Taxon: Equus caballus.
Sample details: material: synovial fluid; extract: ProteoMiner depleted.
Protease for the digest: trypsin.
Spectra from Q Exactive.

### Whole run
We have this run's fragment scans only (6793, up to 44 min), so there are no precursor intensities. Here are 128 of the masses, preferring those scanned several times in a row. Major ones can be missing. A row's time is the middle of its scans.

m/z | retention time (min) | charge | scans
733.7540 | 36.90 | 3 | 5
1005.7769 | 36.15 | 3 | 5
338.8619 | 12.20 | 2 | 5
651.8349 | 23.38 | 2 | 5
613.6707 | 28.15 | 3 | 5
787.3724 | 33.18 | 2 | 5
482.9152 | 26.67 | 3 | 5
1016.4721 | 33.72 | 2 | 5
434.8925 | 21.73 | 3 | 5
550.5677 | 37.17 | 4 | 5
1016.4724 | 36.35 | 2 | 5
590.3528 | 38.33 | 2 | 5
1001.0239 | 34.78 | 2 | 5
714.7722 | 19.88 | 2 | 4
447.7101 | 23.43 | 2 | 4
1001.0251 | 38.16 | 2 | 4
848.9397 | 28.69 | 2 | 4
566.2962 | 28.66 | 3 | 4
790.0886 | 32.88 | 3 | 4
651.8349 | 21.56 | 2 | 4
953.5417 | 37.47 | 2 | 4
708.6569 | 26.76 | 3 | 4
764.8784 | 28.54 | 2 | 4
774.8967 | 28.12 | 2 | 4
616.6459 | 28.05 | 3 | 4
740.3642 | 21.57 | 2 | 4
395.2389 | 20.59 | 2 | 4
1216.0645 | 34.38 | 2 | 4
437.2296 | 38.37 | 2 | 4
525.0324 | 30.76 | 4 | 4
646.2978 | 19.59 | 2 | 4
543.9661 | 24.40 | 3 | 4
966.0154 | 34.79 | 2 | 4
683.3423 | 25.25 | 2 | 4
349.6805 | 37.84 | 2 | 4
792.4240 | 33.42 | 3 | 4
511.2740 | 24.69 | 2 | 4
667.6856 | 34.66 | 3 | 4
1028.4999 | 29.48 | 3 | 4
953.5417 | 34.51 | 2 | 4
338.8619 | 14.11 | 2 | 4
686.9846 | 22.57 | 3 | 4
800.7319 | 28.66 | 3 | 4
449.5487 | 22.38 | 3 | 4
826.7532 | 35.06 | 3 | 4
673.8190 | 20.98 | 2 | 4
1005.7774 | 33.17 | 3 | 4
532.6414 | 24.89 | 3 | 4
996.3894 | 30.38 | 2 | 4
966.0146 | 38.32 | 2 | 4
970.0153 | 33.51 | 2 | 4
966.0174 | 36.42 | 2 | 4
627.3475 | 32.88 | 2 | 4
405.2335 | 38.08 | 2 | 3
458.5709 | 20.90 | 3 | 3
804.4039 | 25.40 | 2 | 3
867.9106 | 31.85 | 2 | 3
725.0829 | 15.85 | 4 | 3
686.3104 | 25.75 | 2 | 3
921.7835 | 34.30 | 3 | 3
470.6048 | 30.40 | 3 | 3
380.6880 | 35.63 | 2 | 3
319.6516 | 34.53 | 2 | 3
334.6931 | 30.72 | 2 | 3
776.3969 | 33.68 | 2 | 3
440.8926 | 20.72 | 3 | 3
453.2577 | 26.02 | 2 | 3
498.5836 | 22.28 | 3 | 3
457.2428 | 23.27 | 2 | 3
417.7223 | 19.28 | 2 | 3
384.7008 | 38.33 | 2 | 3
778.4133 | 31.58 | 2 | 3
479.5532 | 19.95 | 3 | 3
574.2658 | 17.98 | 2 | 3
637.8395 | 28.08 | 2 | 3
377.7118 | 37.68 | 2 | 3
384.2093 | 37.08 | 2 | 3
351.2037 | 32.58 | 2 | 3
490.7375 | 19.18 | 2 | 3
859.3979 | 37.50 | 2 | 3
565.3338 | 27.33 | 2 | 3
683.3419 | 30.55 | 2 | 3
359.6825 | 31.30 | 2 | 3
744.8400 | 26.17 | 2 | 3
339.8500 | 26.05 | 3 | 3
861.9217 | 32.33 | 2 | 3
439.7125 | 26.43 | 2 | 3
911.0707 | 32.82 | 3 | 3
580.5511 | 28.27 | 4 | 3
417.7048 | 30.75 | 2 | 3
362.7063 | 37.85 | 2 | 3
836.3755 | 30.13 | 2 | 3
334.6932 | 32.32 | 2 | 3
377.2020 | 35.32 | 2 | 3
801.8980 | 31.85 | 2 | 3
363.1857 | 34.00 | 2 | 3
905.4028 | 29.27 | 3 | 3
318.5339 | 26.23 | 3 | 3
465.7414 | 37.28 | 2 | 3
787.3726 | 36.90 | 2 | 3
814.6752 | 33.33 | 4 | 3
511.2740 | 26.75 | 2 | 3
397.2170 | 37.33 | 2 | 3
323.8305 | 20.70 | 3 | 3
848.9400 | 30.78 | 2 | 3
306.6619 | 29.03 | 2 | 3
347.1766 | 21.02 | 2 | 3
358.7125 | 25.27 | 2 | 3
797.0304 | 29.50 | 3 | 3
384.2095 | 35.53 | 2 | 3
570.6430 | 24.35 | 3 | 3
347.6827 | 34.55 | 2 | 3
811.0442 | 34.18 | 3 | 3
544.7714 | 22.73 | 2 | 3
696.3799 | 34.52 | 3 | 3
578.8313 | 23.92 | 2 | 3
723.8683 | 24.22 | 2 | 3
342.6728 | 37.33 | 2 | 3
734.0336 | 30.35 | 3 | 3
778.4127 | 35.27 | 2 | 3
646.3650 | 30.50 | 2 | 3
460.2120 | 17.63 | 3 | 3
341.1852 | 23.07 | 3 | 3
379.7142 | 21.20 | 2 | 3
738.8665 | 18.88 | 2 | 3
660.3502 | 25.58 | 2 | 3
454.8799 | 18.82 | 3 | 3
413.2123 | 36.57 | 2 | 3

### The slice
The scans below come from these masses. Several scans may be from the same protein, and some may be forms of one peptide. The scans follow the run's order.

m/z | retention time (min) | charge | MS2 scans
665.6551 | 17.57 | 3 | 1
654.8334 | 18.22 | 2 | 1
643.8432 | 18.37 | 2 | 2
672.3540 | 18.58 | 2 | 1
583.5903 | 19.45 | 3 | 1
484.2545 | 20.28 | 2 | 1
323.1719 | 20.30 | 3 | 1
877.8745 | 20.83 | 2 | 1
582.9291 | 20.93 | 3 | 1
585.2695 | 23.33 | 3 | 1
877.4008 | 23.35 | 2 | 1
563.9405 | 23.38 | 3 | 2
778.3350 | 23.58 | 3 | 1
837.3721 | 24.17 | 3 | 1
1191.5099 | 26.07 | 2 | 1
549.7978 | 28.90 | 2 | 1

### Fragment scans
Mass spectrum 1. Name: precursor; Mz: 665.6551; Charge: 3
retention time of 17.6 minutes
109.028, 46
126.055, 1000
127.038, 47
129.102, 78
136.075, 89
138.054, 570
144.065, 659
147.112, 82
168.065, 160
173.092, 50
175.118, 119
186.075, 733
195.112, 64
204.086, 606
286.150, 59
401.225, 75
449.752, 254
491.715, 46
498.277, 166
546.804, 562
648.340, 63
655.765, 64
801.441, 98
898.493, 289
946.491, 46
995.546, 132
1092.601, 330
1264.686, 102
Peak annotations: 147.112 [y1] | 801.441 [y8] | 401.225 [y8^2] | 898.493 [y9] | 449.752 [y9^2] | 995.546 [y10] | 498.277 [y10^2] | 1092.601 [y11] | 546.804 [y11^2] | 173.092 [b2] | 129.102 [y1-H2O] | 138.054 [HexNAc fragment oxonium] | 144.065 [HexNAc fragment oxonium] | 168.065 [HexNAc-2H2O oxonium] | 186.075 [HexNAc-H2O oxonium] | 204.086 [HexNAc oxonium] | 1264.686 [Y0] | 195.112 [internal-PP]
Interpretation: TAPPPPGASQTIK with O-linked sugar of composition HexNAc2Hex2 (+730.264 Da); the site is not settled - 90%
Protein: Uncharacterized protein (A0A9L0SX36)

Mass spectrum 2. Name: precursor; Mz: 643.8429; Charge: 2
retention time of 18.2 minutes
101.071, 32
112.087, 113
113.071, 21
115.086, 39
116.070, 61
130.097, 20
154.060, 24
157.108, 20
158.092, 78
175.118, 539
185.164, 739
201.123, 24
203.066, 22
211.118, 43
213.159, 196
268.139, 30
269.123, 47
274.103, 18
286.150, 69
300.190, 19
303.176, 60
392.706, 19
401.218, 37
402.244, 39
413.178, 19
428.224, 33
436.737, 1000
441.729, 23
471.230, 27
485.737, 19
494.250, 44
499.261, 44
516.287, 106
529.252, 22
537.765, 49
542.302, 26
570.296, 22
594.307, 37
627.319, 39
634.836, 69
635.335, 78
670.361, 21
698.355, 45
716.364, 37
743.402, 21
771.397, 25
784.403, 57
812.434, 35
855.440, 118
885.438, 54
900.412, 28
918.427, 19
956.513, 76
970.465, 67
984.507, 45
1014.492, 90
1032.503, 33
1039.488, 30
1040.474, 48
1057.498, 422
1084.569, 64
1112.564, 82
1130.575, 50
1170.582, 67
Peak annotations: 175.118 [y1] | 303.176 [y2] | 402.244 [y3] | 516.287 [y4] | 401.218 [y6^2] | 436.737 [y7^2] | 494.250 [y8^2] | 537.765 [y9^2] | 594.307 [y10^2] | 213.159 [b2] | 300.190 [b3] | 771.397 [b7] | 885.438 [b8] | 984.507 [b9] | 1112.564 [b10] | 157.108 [y1-H2O] | 158.092 [y1-NH3] | 286.150 [y2-NH3] | 499.261 [y4-NH3] | 627.319 [y5-H2O] | 784.403 [y6-NH3] | 392.706 [y6-NH3^2] | 855.440 [y7-NH3] | 428.224 [y7-NH3^2] | 970.465 [y8-NH3] | 485.737 [y8-NH3^2] | 1057.498 [y9-NH3] | 529.252 [y9-NH3^2] | 1170.582 [y10-NH3] | 185.164 [a2] | 743.402 [a7] | 956.513 [a9] | 1084.569 [a10] | 634.836 [parent-H2O^2] | 635.335 [parent-NH3^2] | 201.123 [internal-IS] | 203.066 [internal-SD] | 274.103 [internal-SDA] | 471.230 [internal-AREN] | 101.071 [immonium Q] | 112.087 [immonium R-NH3]
Interpretation: VISDARENVQR - 99%
Protein: a variant or close relative of Serum amyloid A protein (SAA1, P19857)

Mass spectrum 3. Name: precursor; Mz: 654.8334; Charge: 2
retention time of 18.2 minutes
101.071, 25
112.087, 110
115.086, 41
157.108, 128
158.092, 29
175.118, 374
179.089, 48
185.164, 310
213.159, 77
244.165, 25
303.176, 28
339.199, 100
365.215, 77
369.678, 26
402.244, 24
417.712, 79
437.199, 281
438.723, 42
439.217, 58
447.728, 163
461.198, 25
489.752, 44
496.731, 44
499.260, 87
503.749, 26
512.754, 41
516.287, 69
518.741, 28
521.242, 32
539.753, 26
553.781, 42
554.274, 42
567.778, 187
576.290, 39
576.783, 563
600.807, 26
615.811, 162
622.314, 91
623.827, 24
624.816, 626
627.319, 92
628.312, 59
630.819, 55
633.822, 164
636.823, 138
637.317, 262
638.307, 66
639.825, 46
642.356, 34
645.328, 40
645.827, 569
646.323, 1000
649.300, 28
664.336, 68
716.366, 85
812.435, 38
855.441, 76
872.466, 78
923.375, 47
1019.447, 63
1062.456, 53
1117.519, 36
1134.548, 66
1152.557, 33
Relative to scan 2, this peptide measures about 21.98 Da heavier. Recurring here: that scan's b2, y1, y2, y3 and y4. Shifted by that mass: that scan's b10 to 1134.548.
Peak annotations: 175.118 [y1] | 303.176 [y2] | 402.244 [y3] | 516.287 [y4] | 645.328 [y5] | 872.466 [y7] | 213.159 [b2] | 437.199 [b4] | 664.336 [b6] | 503.749 [b9^2] | 1134.548 [b10] | 567.778 [b10^2] | 157.108 [y1-H2O] | 158.092 [y1-NH3] | 499.260 [y4-NH3] | 627.319 [y5-H2O] | 855.441 [y7-NH3] | 496.731 [y8-NH3^2] | 539.753 [y9-H2O^2] | 1117.519 [b10-NH3] | 185.164 [a2] | 645.827 [parent-H2O^2] | 646.323 [parent-NH3^2] | 101.071 [immonium Q] | 112.087 [immonium R-NH3]
Interpretation: VISDARENVQR, carrying a sodium ion in place of a proton (+21.982 Da) at an undetermined site - 90%
Protein: a variant or close relative of Serum amyloid A protein (SAA1, P19857)

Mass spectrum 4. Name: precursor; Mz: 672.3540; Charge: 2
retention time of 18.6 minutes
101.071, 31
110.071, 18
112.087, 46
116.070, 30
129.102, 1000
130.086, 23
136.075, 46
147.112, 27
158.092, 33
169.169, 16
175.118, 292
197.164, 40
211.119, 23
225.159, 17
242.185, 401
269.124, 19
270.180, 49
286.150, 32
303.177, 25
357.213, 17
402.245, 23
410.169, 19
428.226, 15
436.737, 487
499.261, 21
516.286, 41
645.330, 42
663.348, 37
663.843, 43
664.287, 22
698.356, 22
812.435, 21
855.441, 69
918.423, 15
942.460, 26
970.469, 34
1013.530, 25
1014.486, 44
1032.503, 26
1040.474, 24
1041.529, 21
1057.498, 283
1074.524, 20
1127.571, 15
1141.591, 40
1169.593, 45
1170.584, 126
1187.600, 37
Against scan 2, this peptide measures about 57.02 Da heavier. Shared peaks include scan 2's y1, y2, y3, y4 and y7^2. Moved by the same mass: scan 2's b2 to 270.180, b3 to 357.213, b8 to 942.460, b9 to 1041.529, b10 to 1169.593.
Peak annotations: 175.118 [y1] | 303.177 [y2] | 402.245 [y3] | 516.286 [y4] | 645.330 [y5] | 436.737 [y7^2] | 1074.524 [y9] | 1187.600 [y10] | 270.180 [b2] | 357.213 [b3] | 942.460 [b8] | 1041.529 [b9] | 1169.593 [b10] | 158.092 [y1-NH3] | 286.150 [y2-NH3] | 499.261 [y4-NH3] | 855.441 [y7-NH3] | 428.226 [y7-NH3^2] | 970.469 [y8-NH3] | 1057.498 [y9-NH3] | 1170.584 [y10-NH3] | 129.102 [a1] | 242.185 [a2] | 1013.530 [a9] | 1141.591 [a10] | 663.348 [parent-H2O^2] | 663.843 [parent-NH3^2] | 101.071 [immonium Q] | 112.087 [immonium R-NH3]
Interpretation: (cam)-VISDARENVQR - 90%
Protein: a variant or close relative of Serum amyloid A protein (SAA1, P19857)

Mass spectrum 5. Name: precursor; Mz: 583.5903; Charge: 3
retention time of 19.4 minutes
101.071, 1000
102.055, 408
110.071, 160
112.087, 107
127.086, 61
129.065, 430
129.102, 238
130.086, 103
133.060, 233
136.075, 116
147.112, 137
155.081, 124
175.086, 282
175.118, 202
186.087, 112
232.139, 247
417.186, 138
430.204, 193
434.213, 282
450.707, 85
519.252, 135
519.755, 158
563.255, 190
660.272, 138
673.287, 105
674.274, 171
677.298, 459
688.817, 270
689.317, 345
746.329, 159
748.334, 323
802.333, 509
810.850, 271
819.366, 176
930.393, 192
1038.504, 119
Peak annotations: 175.118 [y1] | 232.139 [y2] | 434.213 [y3] | 563.255 [y4] | 677.298 [y5] | 748.334 [y6] | 819.366 [y7] | 688.817 [y12^2] | 746.329 [y13^2] | 810.850 [y14^2] | 129.065 [b2] | 802.333 [b8] | 930.393 [b9] | 417.186 [y3-NH3] | 660.272 [y5-NH3] | 101.071 [a2] | 186.087 [internal-AN] | 430.204 [internal-DSRA] | 102.055 [immonium E] | 112.087 [immonium R-NH3] | 689.317 [y12^2 M+1]
Interpretation: GAEDSRADQAANEW(ox)GR - 90%
Protein: Serum amyloid A protein (SAA1, P19857)

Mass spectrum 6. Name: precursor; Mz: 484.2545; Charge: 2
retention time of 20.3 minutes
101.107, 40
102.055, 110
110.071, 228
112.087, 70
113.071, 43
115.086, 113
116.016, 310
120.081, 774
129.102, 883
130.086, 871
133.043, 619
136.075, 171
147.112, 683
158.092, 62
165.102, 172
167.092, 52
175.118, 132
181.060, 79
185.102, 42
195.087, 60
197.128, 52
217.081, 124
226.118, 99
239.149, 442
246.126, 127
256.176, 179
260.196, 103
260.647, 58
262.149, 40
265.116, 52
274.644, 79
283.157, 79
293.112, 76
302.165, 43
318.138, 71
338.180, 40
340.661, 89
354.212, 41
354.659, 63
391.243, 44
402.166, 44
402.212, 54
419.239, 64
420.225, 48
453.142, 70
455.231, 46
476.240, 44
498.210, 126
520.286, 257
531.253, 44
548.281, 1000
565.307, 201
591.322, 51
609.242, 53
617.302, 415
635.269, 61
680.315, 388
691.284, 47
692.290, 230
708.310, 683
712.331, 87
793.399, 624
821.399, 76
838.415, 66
Peak annotations: 147.112 [y1] | 260.196 [y2] | 420.225 [y3] | 712.331 [y5] | 256.176 [b2] | 419.239 [b3] | 548.281 [b4] | 274.644 [b4^2] | 708.310 [b5] | 354.659 [b5^2] | 821.399 [b6] | 129.102 [y1-H2O] | 130.086 [y1-NH3] | 239.149 [b2-NH3] | 402.212 [b3-NH3] | 531.253 [b4-NH3] | 691.284 [b5-NH3] | 391.243 [a3] | 520.286 [a4] | 680.315 [a5] | 793.399 [a6] | 453.142 [internal-YEC(cam)] | 609.242 [internal-RYEC(cam)] | 101.107 [immonium K] | 102.055 [immonium E] | 112.087 [immonium R-NH3] | 133.043 [immonium C(cam)] | 136.075 [immonium Y]
Interpretation: VRYEC(cam)IK - 60%

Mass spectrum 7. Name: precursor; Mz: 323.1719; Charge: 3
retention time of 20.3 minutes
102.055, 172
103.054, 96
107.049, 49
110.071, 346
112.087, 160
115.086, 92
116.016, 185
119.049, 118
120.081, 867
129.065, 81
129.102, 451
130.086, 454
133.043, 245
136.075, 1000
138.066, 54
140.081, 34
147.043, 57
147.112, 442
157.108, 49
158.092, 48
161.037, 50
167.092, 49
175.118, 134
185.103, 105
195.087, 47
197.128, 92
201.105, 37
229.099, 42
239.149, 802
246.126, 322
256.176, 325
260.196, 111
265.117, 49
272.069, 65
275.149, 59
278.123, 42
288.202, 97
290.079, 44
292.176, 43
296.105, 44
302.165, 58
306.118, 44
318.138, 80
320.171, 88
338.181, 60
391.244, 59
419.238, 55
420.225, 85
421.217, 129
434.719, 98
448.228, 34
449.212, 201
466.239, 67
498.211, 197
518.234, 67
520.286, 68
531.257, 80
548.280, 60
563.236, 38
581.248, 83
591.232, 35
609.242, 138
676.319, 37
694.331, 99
Peak annotations: 147.112 [y1] | 260.196 [y2] | 420.225 [y3] | 434.719 [y6^2] | 256.176 [b2] | 419.238 [b3] | 548.280 [b4] | 129.102 [y1-H2O] | 130.086 [y1-NH3] | 239.149 [b2-NH3] | 120.081 [b2-NH3^2] | 531.257 [b4-NH3] | 391.244 [a3] | 520.286 [a4] | 272.069 [internal-EC(cam)-H2O] | 290.079 [internal-EC(cam)] | 292.176 [internal-RY-CO] | 320.171 [internal-RY] | 449.212 [internal-RYE] | 609.242 [internal-RYEC(cam)] | 102.055 [immonium E] | 112.087 [immonium R-NH3] | 133.043 [immonium C(cam)] | 136.075 [immonium Y]
Interpretation: VRYEC(cam)IK - 90%

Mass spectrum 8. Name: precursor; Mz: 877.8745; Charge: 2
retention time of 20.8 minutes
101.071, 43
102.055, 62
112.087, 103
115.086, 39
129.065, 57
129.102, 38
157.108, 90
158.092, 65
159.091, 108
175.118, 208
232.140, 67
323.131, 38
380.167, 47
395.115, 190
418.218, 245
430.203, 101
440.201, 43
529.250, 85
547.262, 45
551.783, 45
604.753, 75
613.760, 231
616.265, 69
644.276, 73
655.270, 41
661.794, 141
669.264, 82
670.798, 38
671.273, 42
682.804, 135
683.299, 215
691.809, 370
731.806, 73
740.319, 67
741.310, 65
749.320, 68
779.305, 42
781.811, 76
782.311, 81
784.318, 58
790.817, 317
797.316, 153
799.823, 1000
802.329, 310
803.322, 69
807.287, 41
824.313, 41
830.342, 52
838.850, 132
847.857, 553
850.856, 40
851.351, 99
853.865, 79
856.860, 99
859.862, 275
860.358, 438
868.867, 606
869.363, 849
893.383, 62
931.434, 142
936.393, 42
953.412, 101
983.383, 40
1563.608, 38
Peak annotations: no assignments
Interpretation: unidentified

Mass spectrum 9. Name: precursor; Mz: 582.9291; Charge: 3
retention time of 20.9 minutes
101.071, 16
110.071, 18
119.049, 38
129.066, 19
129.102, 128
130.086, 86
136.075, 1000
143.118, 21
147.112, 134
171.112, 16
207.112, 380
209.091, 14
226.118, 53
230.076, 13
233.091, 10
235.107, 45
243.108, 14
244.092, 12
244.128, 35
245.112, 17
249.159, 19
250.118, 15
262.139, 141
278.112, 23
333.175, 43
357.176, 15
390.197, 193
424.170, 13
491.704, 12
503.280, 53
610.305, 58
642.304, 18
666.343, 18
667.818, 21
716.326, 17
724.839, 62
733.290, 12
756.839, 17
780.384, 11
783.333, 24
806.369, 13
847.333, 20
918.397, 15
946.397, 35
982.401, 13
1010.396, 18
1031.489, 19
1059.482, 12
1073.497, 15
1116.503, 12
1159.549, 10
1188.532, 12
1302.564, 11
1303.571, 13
Peak annotations: 147.112 [y1] | 262.139 [y2] | 333.175 [y3] | 390.197 [y4] | 503.280 [y5] | 666.343 [y6] | 780.384 [y7] | 642.304 [y11^2] | 756.839 [y13^2] | 235.107 [b2] | 129.102 [y1-H2O] | 130.086 [y1-NH3] | 244.128 [y2-H2O] | 245.112 [y2-NH3] | 610.305 [y11-CH4SO^2] | 724.839 [y13-CH4SO^2] | 207.112 [a2] | 101.071 [internal-GA-CO] | 129.066 [internal-GA] | 143.118 [internal-IG-CO] | 171.112 [internal-IG] | 230.076 [internal-ND] | 244.092 [internal-GAD] | 250.118 [internal-YN-CO] | 278.112 [internal-YN] | 357.176 [internal-IGAD] | 136.075 [immonium Y]
Interpretation: AYNDM(ox)REANYIGADK - 99%
Protein: Serum amyloid A protein (SAA1, P19857)

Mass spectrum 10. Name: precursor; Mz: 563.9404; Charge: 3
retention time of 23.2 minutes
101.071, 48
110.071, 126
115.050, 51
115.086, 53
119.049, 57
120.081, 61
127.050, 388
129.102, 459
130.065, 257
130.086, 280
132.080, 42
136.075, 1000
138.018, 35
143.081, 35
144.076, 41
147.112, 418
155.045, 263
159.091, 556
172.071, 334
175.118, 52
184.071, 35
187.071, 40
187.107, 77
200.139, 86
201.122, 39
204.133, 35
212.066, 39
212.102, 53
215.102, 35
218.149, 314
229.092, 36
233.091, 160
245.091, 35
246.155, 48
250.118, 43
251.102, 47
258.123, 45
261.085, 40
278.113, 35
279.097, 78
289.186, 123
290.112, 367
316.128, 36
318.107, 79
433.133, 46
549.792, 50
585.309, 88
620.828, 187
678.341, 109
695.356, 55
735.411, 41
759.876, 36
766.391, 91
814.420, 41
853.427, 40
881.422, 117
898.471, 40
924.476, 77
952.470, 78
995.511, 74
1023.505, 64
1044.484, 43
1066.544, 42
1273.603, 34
Peak annotations: 147.112 [y1] | 218.149 [y2] | 289.186 [y3] | 814.420 [y9] | 549.792 [y11^2] | 585.309 [y12^2] | 620.828 [y13^2] | 678.341 [y14^2] | 759.876 [y15^2] | 172.071 [b2] | 129.102 [y1-H2O] | 130.086 [y1-NH3] | 200.139 [y2-H2O] | 201.122 [y2-NH3] | 155.045 [b2-NH3] | 318.107 [b3-NH3] | 433.133 [b4-NH3] | 144.076 [a2] | 115.050 [internal-GG] | 115.086 [internal-AA-CO] | 143.081 [internal-AA] | 187.071 [internal-DA] | 212.102 [internal-GPG] | 250.118 [internal-NY-CO] | 251.102 [internal-YD-CO] | 258.123 [internal-AW] | 278.113 [internal-NY] | 279.097 [internal-YD] | 101.071 [immonium Q] | 136.075 [immonium Y] | 159.091 [immonium W]
Interpretation: GNYDAAQRGPGGAWAAK - 99%
Protein: a variant or close relative of Serum amyloid A protein (SAA1, P19857)

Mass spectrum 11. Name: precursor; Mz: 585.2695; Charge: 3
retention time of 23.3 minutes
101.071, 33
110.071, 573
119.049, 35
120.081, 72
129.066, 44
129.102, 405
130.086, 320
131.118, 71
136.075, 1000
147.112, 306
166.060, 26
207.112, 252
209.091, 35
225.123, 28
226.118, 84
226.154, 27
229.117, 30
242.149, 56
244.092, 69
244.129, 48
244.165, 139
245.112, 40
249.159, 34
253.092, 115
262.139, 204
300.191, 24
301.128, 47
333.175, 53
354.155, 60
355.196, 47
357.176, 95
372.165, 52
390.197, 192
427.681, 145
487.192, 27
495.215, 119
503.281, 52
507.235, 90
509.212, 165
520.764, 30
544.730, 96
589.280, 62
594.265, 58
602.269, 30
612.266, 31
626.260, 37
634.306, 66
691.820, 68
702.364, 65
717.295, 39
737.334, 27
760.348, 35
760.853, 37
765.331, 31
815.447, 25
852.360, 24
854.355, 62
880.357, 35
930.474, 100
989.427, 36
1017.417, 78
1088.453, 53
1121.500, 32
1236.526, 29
Peak annotations: 147.112 [y1] | 262.139 [y2] | 333.175 [y3] | 390.197 [y4] | 503.281 [y5] | 634.306 [y11^2] | 691.820 [y12^2] | 760.348 [y13^2] | 507.235 [y13^3] | 372.165 [b3] | 487.192 [b4] | 1088.453 [b9] | 544.730 [b9^2] | 626.260 [b10^2] | 129.102 [y1-H2O] | 130.086 [y1-NH3] | 244.129 [y2-H2O] | 245.112 [y2-NH3] | 354.155 [b3-H2O] | 207.112 [a2] | 101.071 [internal-GA-CO] | 129.066 [internal-GA] | 242.149 [internal-IGA] | 244.092 [internal-GAD] | 253.092 [internal-HD] | 301.128 [internal-YH] | 357.176 [internal-IGAD] | 110.071 [immonium H] | 136.075 [immonium Y] | 760.853 [y13^2 M+1]
Interpretation: AYHDMREANYIGADK - 95% / AYHDMRENAYIGADK - 5%
These differ by one swap of neighbours.
Protein: a variant or close relative of Serum amyloid A protein (SAA1, P19857)

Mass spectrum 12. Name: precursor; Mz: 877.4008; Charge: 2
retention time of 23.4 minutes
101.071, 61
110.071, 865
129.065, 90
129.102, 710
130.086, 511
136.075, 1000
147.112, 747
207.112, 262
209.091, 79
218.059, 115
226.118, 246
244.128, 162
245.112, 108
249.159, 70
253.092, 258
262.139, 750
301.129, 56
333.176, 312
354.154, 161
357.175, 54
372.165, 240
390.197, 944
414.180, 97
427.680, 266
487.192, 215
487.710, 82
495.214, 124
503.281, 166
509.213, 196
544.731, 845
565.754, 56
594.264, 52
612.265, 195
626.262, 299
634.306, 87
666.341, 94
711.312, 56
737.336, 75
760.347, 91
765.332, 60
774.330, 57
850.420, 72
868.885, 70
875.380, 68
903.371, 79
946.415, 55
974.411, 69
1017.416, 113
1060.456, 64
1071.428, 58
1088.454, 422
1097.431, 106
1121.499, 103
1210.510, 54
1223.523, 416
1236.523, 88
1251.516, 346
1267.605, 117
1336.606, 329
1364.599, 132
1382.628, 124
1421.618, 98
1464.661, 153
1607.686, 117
Same neutral mass as scan 11, at another charge and at about the same time. Recurring here: scan 11's b10^2, y1, y2, y3, y4, y5, y11^2 and y13^2.
Peak annotations: 147.112 [y1] | 262.139 [y2] | 333.176 [y3] | 390.197 [y4] | 503.281 [y5] | 666.341 [y6] | 1267.605 [y11] | 634.306 [y11^2] | 1382.628 [y12] | 760.347 [y13^2] | 372.165 [b3] | 487.192 [b4] | 774.330 [b6] | 903.371 [b7] | 974.411 [b8] | 487.710 [b8^2] | 1088.454 [b9] | 544.731 [b9^2] | 1251.516 [b10] | 626.262 [b10^2] | 1364.599 [b11] | 1421.618 [b12] | 711.312 [b12^2] | 1607.686 [b14] | 129.102 [y1-H2O] | 130.086 [y1-NH3] | 244.128 [y2-H2O] | 245.112 [y2-NH3] | 354.154 [b3-H2O] | 1071.428 [b9-NH3] | 207.112 [a2] | 875.380 [a7] | 946.415 [a8] | 1060.456 [a9] | 1223.523 [a10] | 1336.606 [a11] | 868.885 [parent-NH3^2] | 101.071 [internal-GA-CO] | 129.065 [internal-GA] | 253.092 [internal-HD] | 301.129 [internal-YH] | 357.175 [internal-IGAD] | 110.071 [immonium H] | 136.075 [immonium Y]
Interpretation: AYHDMREANYIGADK - 99%
Protein: a variant or close relative of Serum amyloid A protein (SAA1, P19857)

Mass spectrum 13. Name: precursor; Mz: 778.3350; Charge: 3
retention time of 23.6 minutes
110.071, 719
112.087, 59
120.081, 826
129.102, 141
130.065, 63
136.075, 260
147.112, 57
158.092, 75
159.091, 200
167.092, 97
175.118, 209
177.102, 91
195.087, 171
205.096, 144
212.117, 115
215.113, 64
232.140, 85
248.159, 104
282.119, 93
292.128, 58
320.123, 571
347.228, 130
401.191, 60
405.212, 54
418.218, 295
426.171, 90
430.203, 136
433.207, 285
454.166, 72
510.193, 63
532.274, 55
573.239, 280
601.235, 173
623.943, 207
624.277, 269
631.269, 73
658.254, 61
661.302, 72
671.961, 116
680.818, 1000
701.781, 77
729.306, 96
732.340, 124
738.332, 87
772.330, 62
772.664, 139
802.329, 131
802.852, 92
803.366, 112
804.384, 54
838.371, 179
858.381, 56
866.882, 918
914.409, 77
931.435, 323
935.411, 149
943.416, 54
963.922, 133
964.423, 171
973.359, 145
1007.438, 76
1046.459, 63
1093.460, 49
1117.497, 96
Peak annotations: 175.118 [y1] | 232.140 [y2] | 418.218 [y3] | 661.302 [y5] | 732.340 [y6] | 931.435 [y8] | 1046.459 [y9] | 1117.497 [y10] | 680.818 [y12^2] | 738.332 [y13^2] | 802.852 [y14^2] | 838.371 [y15^2] | 866.882 [y16^2] | 935.411 [y17^2] | 963.922 [y18^2] | 1007.438 [y19^2] | 671.961 [y19^3] | 1093.460 [y21^2] | 729.306 [y21^3] | 205.096 [b2] | 320.123 [b3] | 601.235 [b6] | 658.254 [b7] | 973.359 [b10] | 701.781 [b14^2] | 158.092 [y1-NH3] | 215.113 [y2-NH3] | 401.191 [y3-NH3] | 914.409 [y8-NH3] | 177.102 [a2] | 292.128 [a3] | 573.239 [a6] | 772.330 [parent-H2O^3] | 772.664 [parent-NH3^3] | 167.092 [internal-GH-CO] | 195.087 [internal-GH] | 282.119 [internal-SGH] | 430.203 [internal-DSRA] | 110.071 [immonium H] | 112.087 [immonium R-NH3] | 120.081 [immonium F] | 159.091 [immonium W] | 964.423 [y18^2 M+1]
Interpretation: FGDSGHGAEDSRADQAANEWGR - 99%
Protein: a variant or close relative of Serum amyloid A protein (SAA1, P19857)

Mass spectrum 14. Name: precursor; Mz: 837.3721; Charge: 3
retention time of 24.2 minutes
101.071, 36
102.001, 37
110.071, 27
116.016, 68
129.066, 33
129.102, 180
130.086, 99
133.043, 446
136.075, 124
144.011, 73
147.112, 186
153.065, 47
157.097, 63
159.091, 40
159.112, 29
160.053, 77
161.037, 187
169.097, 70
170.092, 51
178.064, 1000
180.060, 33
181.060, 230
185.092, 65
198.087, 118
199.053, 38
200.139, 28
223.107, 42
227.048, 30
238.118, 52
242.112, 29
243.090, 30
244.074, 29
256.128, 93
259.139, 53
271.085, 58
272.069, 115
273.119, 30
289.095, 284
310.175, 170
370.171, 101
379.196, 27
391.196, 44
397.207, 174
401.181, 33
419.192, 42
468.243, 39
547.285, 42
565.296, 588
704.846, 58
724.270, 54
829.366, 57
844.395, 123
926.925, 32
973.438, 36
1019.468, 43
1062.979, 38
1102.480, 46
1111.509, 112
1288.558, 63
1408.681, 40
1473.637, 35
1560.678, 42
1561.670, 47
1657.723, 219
Peak annotations: 147.112 [y1] | 310.175 [y2] | 397.207 [y3] | 468.243 [y4] | 565.296 [y5] | 1408.681 [y12] | 704.846 [y12^2] | 926.925 [y15^2] | 1019.468 [y17^2] | 1062.979 [y18^2] | 1111.509 [y19^2] | 289.095 [b2] | 129.102 [y1-H2O] | 130.086 [y1-NH3] | 379.196 [y3-H2O] | 547.285 [y5-H2O] | 271.085 [b2-H2O] | 272.069 [b2-NH3] | 133.043 [a1] | 157.097 [internal-PS-CO] | 169.097 [internal-PA] | 185.092 [internal-PS] | 238.118 [internal-PAS-H2O] | 242.112 [internal-PSG] | 256.128 [internal-PAS] | 273.119 [internal-SGQ] | 370.171 [internal-QPSG] | 419.192 [internal-PASY] | 101.071 [immonium Q] | 136.075 [immonium Y] | 159.091 [immonium W]
Interpretation: C(cam)QPSGQWEEPRITC(cam)TDPASYK - 99%
Protein: Aggrecan core protein (ACAN, F7C3C6)

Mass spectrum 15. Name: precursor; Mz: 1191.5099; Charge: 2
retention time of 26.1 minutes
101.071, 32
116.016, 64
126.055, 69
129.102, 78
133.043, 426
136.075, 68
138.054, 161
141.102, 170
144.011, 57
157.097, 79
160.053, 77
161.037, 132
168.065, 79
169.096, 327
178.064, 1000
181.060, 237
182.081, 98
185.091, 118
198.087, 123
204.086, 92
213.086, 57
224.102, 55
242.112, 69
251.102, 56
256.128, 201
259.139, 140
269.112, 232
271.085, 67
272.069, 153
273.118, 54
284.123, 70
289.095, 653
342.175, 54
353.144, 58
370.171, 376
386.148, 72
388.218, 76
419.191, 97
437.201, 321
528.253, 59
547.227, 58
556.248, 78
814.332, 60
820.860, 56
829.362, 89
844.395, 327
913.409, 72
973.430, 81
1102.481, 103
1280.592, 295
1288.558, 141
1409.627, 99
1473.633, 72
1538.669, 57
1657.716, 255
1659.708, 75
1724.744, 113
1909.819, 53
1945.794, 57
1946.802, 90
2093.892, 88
Against scan 14, the neutral mass is about 128.09 Da lighter. The peaks in common include scan 14's b2. Shifted by that mass: that scan's y2 to 182.081 (y1 here), y3 to 269.112 (y2 here), y5 to 437.201 (y4 here), y12 to 1280.592 (y11 here).
Peak annotations: 182.081 [y1] | 269.112 [y2] | 437.201 [y4] | 1280.592 [y11] | 1409.627 [y12] | 1538.669 [y13] | 1724.744 [y14] | 1909.819 [y16] | 2093.892 [y18] | 289.095 [b2] | 386.148 [b3] | 1945.794 [b16] | 251.102 [y2-H2O] | 419.191 [y4-H2O] | 1102.481 [y19-H2O^2] | 271.085 [b2-H2O] | 272.069 [b2-NH3] | 133.043 [a1] | 224.102 [internal-PSG-H2O] | 242.112 [internal-PSG] | 256.128 [internal-PAS] | 273.118 [internal-SGQ] | 284.123 [internal-DPA] | 370.171 [internal-QPSG] | 556.248 [internal-PSGQW] | 101.071 [immonium Q] | 136.075 [immonium Y] | 1946.802 [b16 M+1]
Interpretation: C(cam)QPSGQWEEPRITC(cam)TDPASY - 99%
Protein: Aggrecan core protein (ACAN, F7C3C6)

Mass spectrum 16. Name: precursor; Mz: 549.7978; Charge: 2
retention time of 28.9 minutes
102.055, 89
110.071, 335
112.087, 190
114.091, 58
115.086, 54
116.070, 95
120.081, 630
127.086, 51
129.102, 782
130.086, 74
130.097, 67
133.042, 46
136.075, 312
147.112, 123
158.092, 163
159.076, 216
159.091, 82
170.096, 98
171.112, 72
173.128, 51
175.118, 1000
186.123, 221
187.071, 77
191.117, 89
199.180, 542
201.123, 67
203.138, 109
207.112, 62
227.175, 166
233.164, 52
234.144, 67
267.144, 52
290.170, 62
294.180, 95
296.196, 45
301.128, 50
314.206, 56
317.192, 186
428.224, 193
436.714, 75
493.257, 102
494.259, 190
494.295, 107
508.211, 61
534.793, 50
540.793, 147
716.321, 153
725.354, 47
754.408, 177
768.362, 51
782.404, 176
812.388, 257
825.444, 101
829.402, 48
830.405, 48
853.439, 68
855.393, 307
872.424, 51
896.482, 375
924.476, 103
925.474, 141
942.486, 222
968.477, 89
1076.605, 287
Peak annotations: 175.118 [y1] | 317.192 [y3] | 872.424 [y8] | 436.714 [y8^2] | 493.257 [y9^2] | 227.175 [b2] | 314.206 [b3] | 782.404 [b7] | 853.439 [b8] | 924.476 [b9] | 158.092 [y1-NH3] | 508.211 [y5-NH3] | 768.362 [y7-NH3] | 855.393 [y8-NH3] | 968.477 [y9-NH3] | 296.196 [b3-H2O] | 199.180 [a2] | 754.408 [a7] | 825.444 [a8] | 896.482 [a9] | 540.793 [parent-H2O^2] | 112.087 [immonium R-NH3] | 120.081 [immonium F]
Interpretation: LLSFLGEAAR plus a sodium ion in place of a proton (+21.982 Da), site not determined - 90%
Protein: Serum amyloid A protein (SAA1, P19857)

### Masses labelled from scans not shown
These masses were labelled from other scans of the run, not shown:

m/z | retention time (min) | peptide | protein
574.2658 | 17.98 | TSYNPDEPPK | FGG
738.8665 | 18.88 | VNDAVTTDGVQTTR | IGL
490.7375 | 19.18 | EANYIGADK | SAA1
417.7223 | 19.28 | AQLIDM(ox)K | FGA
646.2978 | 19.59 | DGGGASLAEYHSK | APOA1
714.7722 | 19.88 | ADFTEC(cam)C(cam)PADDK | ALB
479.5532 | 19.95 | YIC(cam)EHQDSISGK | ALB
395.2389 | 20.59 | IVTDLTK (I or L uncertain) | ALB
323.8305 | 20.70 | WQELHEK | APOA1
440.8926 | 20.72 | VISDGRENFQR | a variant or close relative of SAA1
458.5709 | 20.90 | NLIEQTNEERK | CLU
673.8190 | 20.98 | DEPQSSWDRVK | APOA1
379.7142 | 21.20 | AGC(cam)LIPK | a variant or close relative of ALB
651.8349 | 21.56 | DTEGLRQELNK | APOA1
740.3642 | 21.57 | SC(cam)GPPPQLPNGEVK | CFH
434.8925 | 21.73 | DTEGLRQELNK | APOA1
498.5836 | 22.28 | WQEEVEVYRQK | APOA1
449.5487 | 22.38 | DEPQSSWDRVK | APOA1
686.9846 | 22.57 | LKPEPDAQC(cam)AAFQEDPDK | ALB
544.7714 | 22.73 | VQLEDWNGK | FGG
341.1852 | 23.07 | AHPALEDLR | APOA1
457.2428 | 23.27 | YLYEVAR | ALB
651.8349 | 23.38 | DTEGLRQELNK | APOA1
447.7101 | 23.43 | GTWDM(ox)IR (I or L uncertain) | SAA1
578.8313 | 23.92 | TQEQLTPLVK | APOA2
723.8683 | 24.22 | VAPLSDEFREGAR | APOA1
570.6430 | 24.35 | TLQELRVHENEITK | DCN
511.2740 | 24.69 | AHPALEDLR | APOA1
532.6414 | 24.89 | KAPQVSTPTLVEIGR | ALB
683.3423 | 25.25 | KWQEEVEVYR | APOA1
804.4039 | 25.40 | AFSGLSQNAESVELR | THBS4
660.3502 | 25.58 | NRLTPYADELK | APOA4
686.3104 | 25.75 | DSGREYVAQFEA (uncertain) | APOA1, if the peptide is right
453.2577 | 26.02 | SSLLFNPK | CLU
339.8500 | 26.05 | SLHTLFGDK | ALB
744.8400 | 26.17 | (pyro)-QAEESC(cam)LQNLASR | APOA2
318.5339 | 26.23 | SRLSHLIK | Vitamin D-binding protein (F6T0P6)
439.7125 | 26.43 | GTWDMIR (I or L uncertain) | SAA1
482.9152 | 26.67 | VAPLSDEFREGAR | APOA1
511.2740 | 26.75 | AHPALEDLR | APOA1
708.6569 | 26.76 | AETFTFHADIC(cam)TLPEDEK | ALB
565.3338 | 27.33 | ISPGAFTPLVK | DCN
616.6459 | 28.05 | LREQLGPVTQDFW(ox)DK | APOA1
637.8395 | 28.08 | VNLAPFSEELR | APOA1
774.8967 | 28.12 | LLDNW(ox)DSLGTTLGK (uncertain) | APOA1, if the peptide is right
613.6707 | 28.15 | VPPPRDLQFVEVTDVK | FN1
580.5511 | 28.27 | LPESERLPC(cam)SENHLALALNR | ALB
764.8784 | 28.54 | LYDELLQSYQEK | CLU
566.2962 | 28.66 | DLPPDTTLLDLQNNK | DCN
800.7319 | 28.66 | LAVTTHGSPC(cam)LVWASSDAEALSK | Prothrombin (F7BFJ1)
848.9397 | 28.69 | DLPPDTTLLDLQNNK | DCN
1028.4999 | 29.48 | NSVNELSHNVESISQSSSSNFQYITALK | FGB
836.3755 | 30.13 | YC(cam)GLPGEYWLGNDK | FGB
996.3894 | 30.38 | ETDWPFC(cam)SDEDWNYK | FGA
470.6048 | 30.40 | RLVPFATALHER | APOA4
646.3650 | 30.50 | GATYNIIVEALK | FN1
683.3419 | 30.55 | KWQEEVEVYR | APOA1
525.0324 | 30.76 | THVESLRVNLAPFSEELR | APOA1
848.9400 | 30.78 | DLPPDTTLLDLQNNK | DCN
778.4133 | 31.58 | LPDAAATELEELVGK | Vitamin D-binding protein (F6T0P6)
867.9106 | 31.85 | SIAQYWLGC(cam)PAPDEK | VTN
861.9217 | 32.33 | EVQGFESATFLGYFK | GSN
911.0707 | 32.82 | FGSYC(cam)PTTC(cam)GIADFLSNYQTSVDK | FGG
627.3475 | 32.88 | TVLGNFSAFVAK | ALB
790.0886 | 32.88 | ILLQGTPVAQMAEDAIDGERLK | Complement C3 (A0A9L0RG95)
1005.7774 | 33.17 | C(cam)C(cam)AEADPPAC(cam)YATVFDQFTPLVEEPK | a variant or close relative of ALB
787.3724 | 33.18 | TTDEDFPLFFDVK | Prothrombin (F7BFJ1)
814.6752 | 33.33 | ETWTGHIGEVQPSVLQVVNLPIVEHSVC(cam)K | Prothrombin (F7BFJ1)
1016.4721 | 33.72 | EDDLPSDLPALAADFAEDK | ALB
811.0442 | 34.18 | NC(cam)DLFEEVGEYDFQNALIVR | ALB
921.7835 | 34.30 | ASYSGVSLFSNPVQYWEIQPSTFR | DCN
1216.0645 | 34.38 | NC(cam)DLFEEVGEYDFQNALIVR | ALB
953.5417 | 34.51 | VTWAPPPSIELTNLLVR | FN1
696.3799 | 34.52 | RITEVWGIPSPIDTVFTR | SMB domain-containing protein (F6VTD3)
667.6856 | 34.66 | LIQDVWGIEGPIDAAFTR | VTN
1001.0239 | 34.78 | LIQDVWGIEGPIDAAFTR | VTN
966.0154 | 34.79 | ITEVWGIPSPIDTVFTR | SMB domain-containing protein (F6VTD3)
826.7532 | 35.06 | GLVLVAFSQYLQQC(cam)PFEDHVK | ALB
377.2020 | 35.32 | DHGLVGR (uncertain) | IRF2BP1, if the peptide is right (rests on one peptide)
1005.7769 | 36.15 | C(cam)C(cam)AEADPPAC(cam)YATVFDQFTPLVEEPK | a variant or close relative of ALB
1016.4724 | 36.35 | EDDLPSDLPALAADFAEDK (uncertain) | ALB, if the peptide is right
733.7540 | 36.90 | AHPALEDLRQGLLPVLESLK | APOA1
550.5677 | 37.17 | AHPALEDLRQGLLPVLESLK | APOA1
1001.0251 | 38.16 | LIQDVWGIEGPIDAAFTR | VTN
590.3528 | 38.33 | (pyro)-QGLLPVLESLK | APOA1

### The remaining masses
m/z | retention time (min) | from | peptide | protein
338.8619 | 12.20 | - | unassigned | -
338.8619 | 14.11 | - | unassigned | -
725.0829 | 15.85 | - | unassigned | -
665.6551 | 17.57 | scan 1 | TAPPPPGASQTIK with O-linked sugar of composition HexNAc2Hex2 (+730.264 Da); the site is not settled | Uncharacterized protein (A0A9L0SX36)
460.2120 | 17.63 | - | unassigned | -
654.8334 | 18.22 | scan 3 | VISDARENVQR with a sodium ion in place of a proton (+21.982 Da) (unlocalised) | a variant or close relative of SAA1
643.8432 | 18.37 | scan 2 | VISDARENVQR | a variant or close relative of SAA1
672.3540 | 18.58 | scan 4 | (cam)-VISDARENVQR | a variant or close relative of SAA1
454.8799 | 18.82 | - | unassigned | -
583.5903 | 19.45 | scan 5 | GAEDSRADQAANEW(ox)GR | SAA1
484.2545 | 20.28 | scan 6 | VRYEC(cam)IK (uncertain) | -
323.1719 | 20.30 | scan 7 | VRYEC(cam)IK | -
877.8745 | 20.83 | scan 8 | unassigned | -
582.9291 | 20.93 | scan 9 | AYNDM(ox)REANYIGADK | SAA1
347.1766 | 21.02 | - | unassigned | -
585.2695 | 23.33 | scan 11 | AYHDMREANYIGADK | a variant or close relative of SAA1
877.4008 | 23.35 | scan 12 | AYHDMREANYIGADK | a variant or close relative of SAA1
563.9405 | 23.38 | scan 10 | GNYDAAQRGPGGAWAAK | a variant or close relative of SAA1
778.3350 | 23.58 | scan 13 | FGDSGHGAEDSRADQAANEWGR | a variant or close relative of SAA1
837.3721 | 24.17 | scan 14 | C(cam)QPSGQWEEPRITC(cam)TDPASYK | ACAN
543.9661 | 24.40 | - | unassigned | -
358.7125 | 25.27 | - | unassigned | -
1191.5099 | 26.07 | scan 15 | C(cam)QPSGQWEEPRITC(cam)TDPASY | ACAN
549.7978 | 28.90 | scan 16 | LLSFLGEAAR, carrying a sodium ion in place of a proton (+21.982 Da) at an undetermined site | SAA1
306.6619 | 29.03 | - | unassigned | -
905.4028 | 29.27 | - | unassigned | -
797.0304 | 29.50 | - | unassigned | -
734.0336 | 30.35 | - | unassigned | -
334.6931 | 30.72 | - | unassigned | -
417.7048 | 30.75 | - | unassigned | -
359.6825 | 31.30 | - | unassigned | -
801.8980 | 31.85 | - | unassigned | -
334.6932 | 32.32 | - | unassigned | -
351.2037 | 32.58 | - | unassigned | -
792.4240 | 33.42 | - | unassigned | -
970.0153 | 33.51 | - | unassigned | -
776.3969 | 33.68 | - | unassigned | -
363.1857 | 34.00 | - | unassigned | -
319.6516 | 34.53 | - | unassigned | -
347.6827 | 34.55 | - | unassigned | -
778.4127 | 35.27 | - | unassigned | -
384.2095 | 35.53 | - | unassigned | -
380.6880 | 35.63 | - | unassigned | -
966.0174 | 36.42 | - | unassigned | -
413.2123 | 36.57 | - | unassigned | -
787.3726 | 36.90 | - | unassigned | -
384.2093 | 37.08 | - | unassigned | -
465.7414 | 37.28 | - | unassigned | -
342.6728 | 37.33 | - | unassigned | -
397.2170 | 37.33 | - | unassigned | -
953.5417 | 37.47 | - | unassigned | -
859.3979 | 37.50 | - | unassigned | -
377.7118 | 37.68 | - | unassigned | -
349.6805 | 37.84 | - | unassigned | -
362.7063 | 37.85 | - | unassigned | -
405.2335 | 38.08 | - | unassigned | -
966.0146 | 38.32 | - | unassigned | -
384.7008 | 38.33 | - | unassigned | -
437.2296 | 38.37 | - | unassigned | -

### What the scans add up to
- Scans 2, 3, 4, 5, 9, 10, 11, 12, 13 and 16: 7 peptides of Serum amyloid A protein (SAA1, P19857) or of its close relatives.
- Scans 14 and 15: 2 peptides of Aggrecan core protein (ACAN, F7C3C6). These scans cover residues 2625-2645 of its 2665 residues.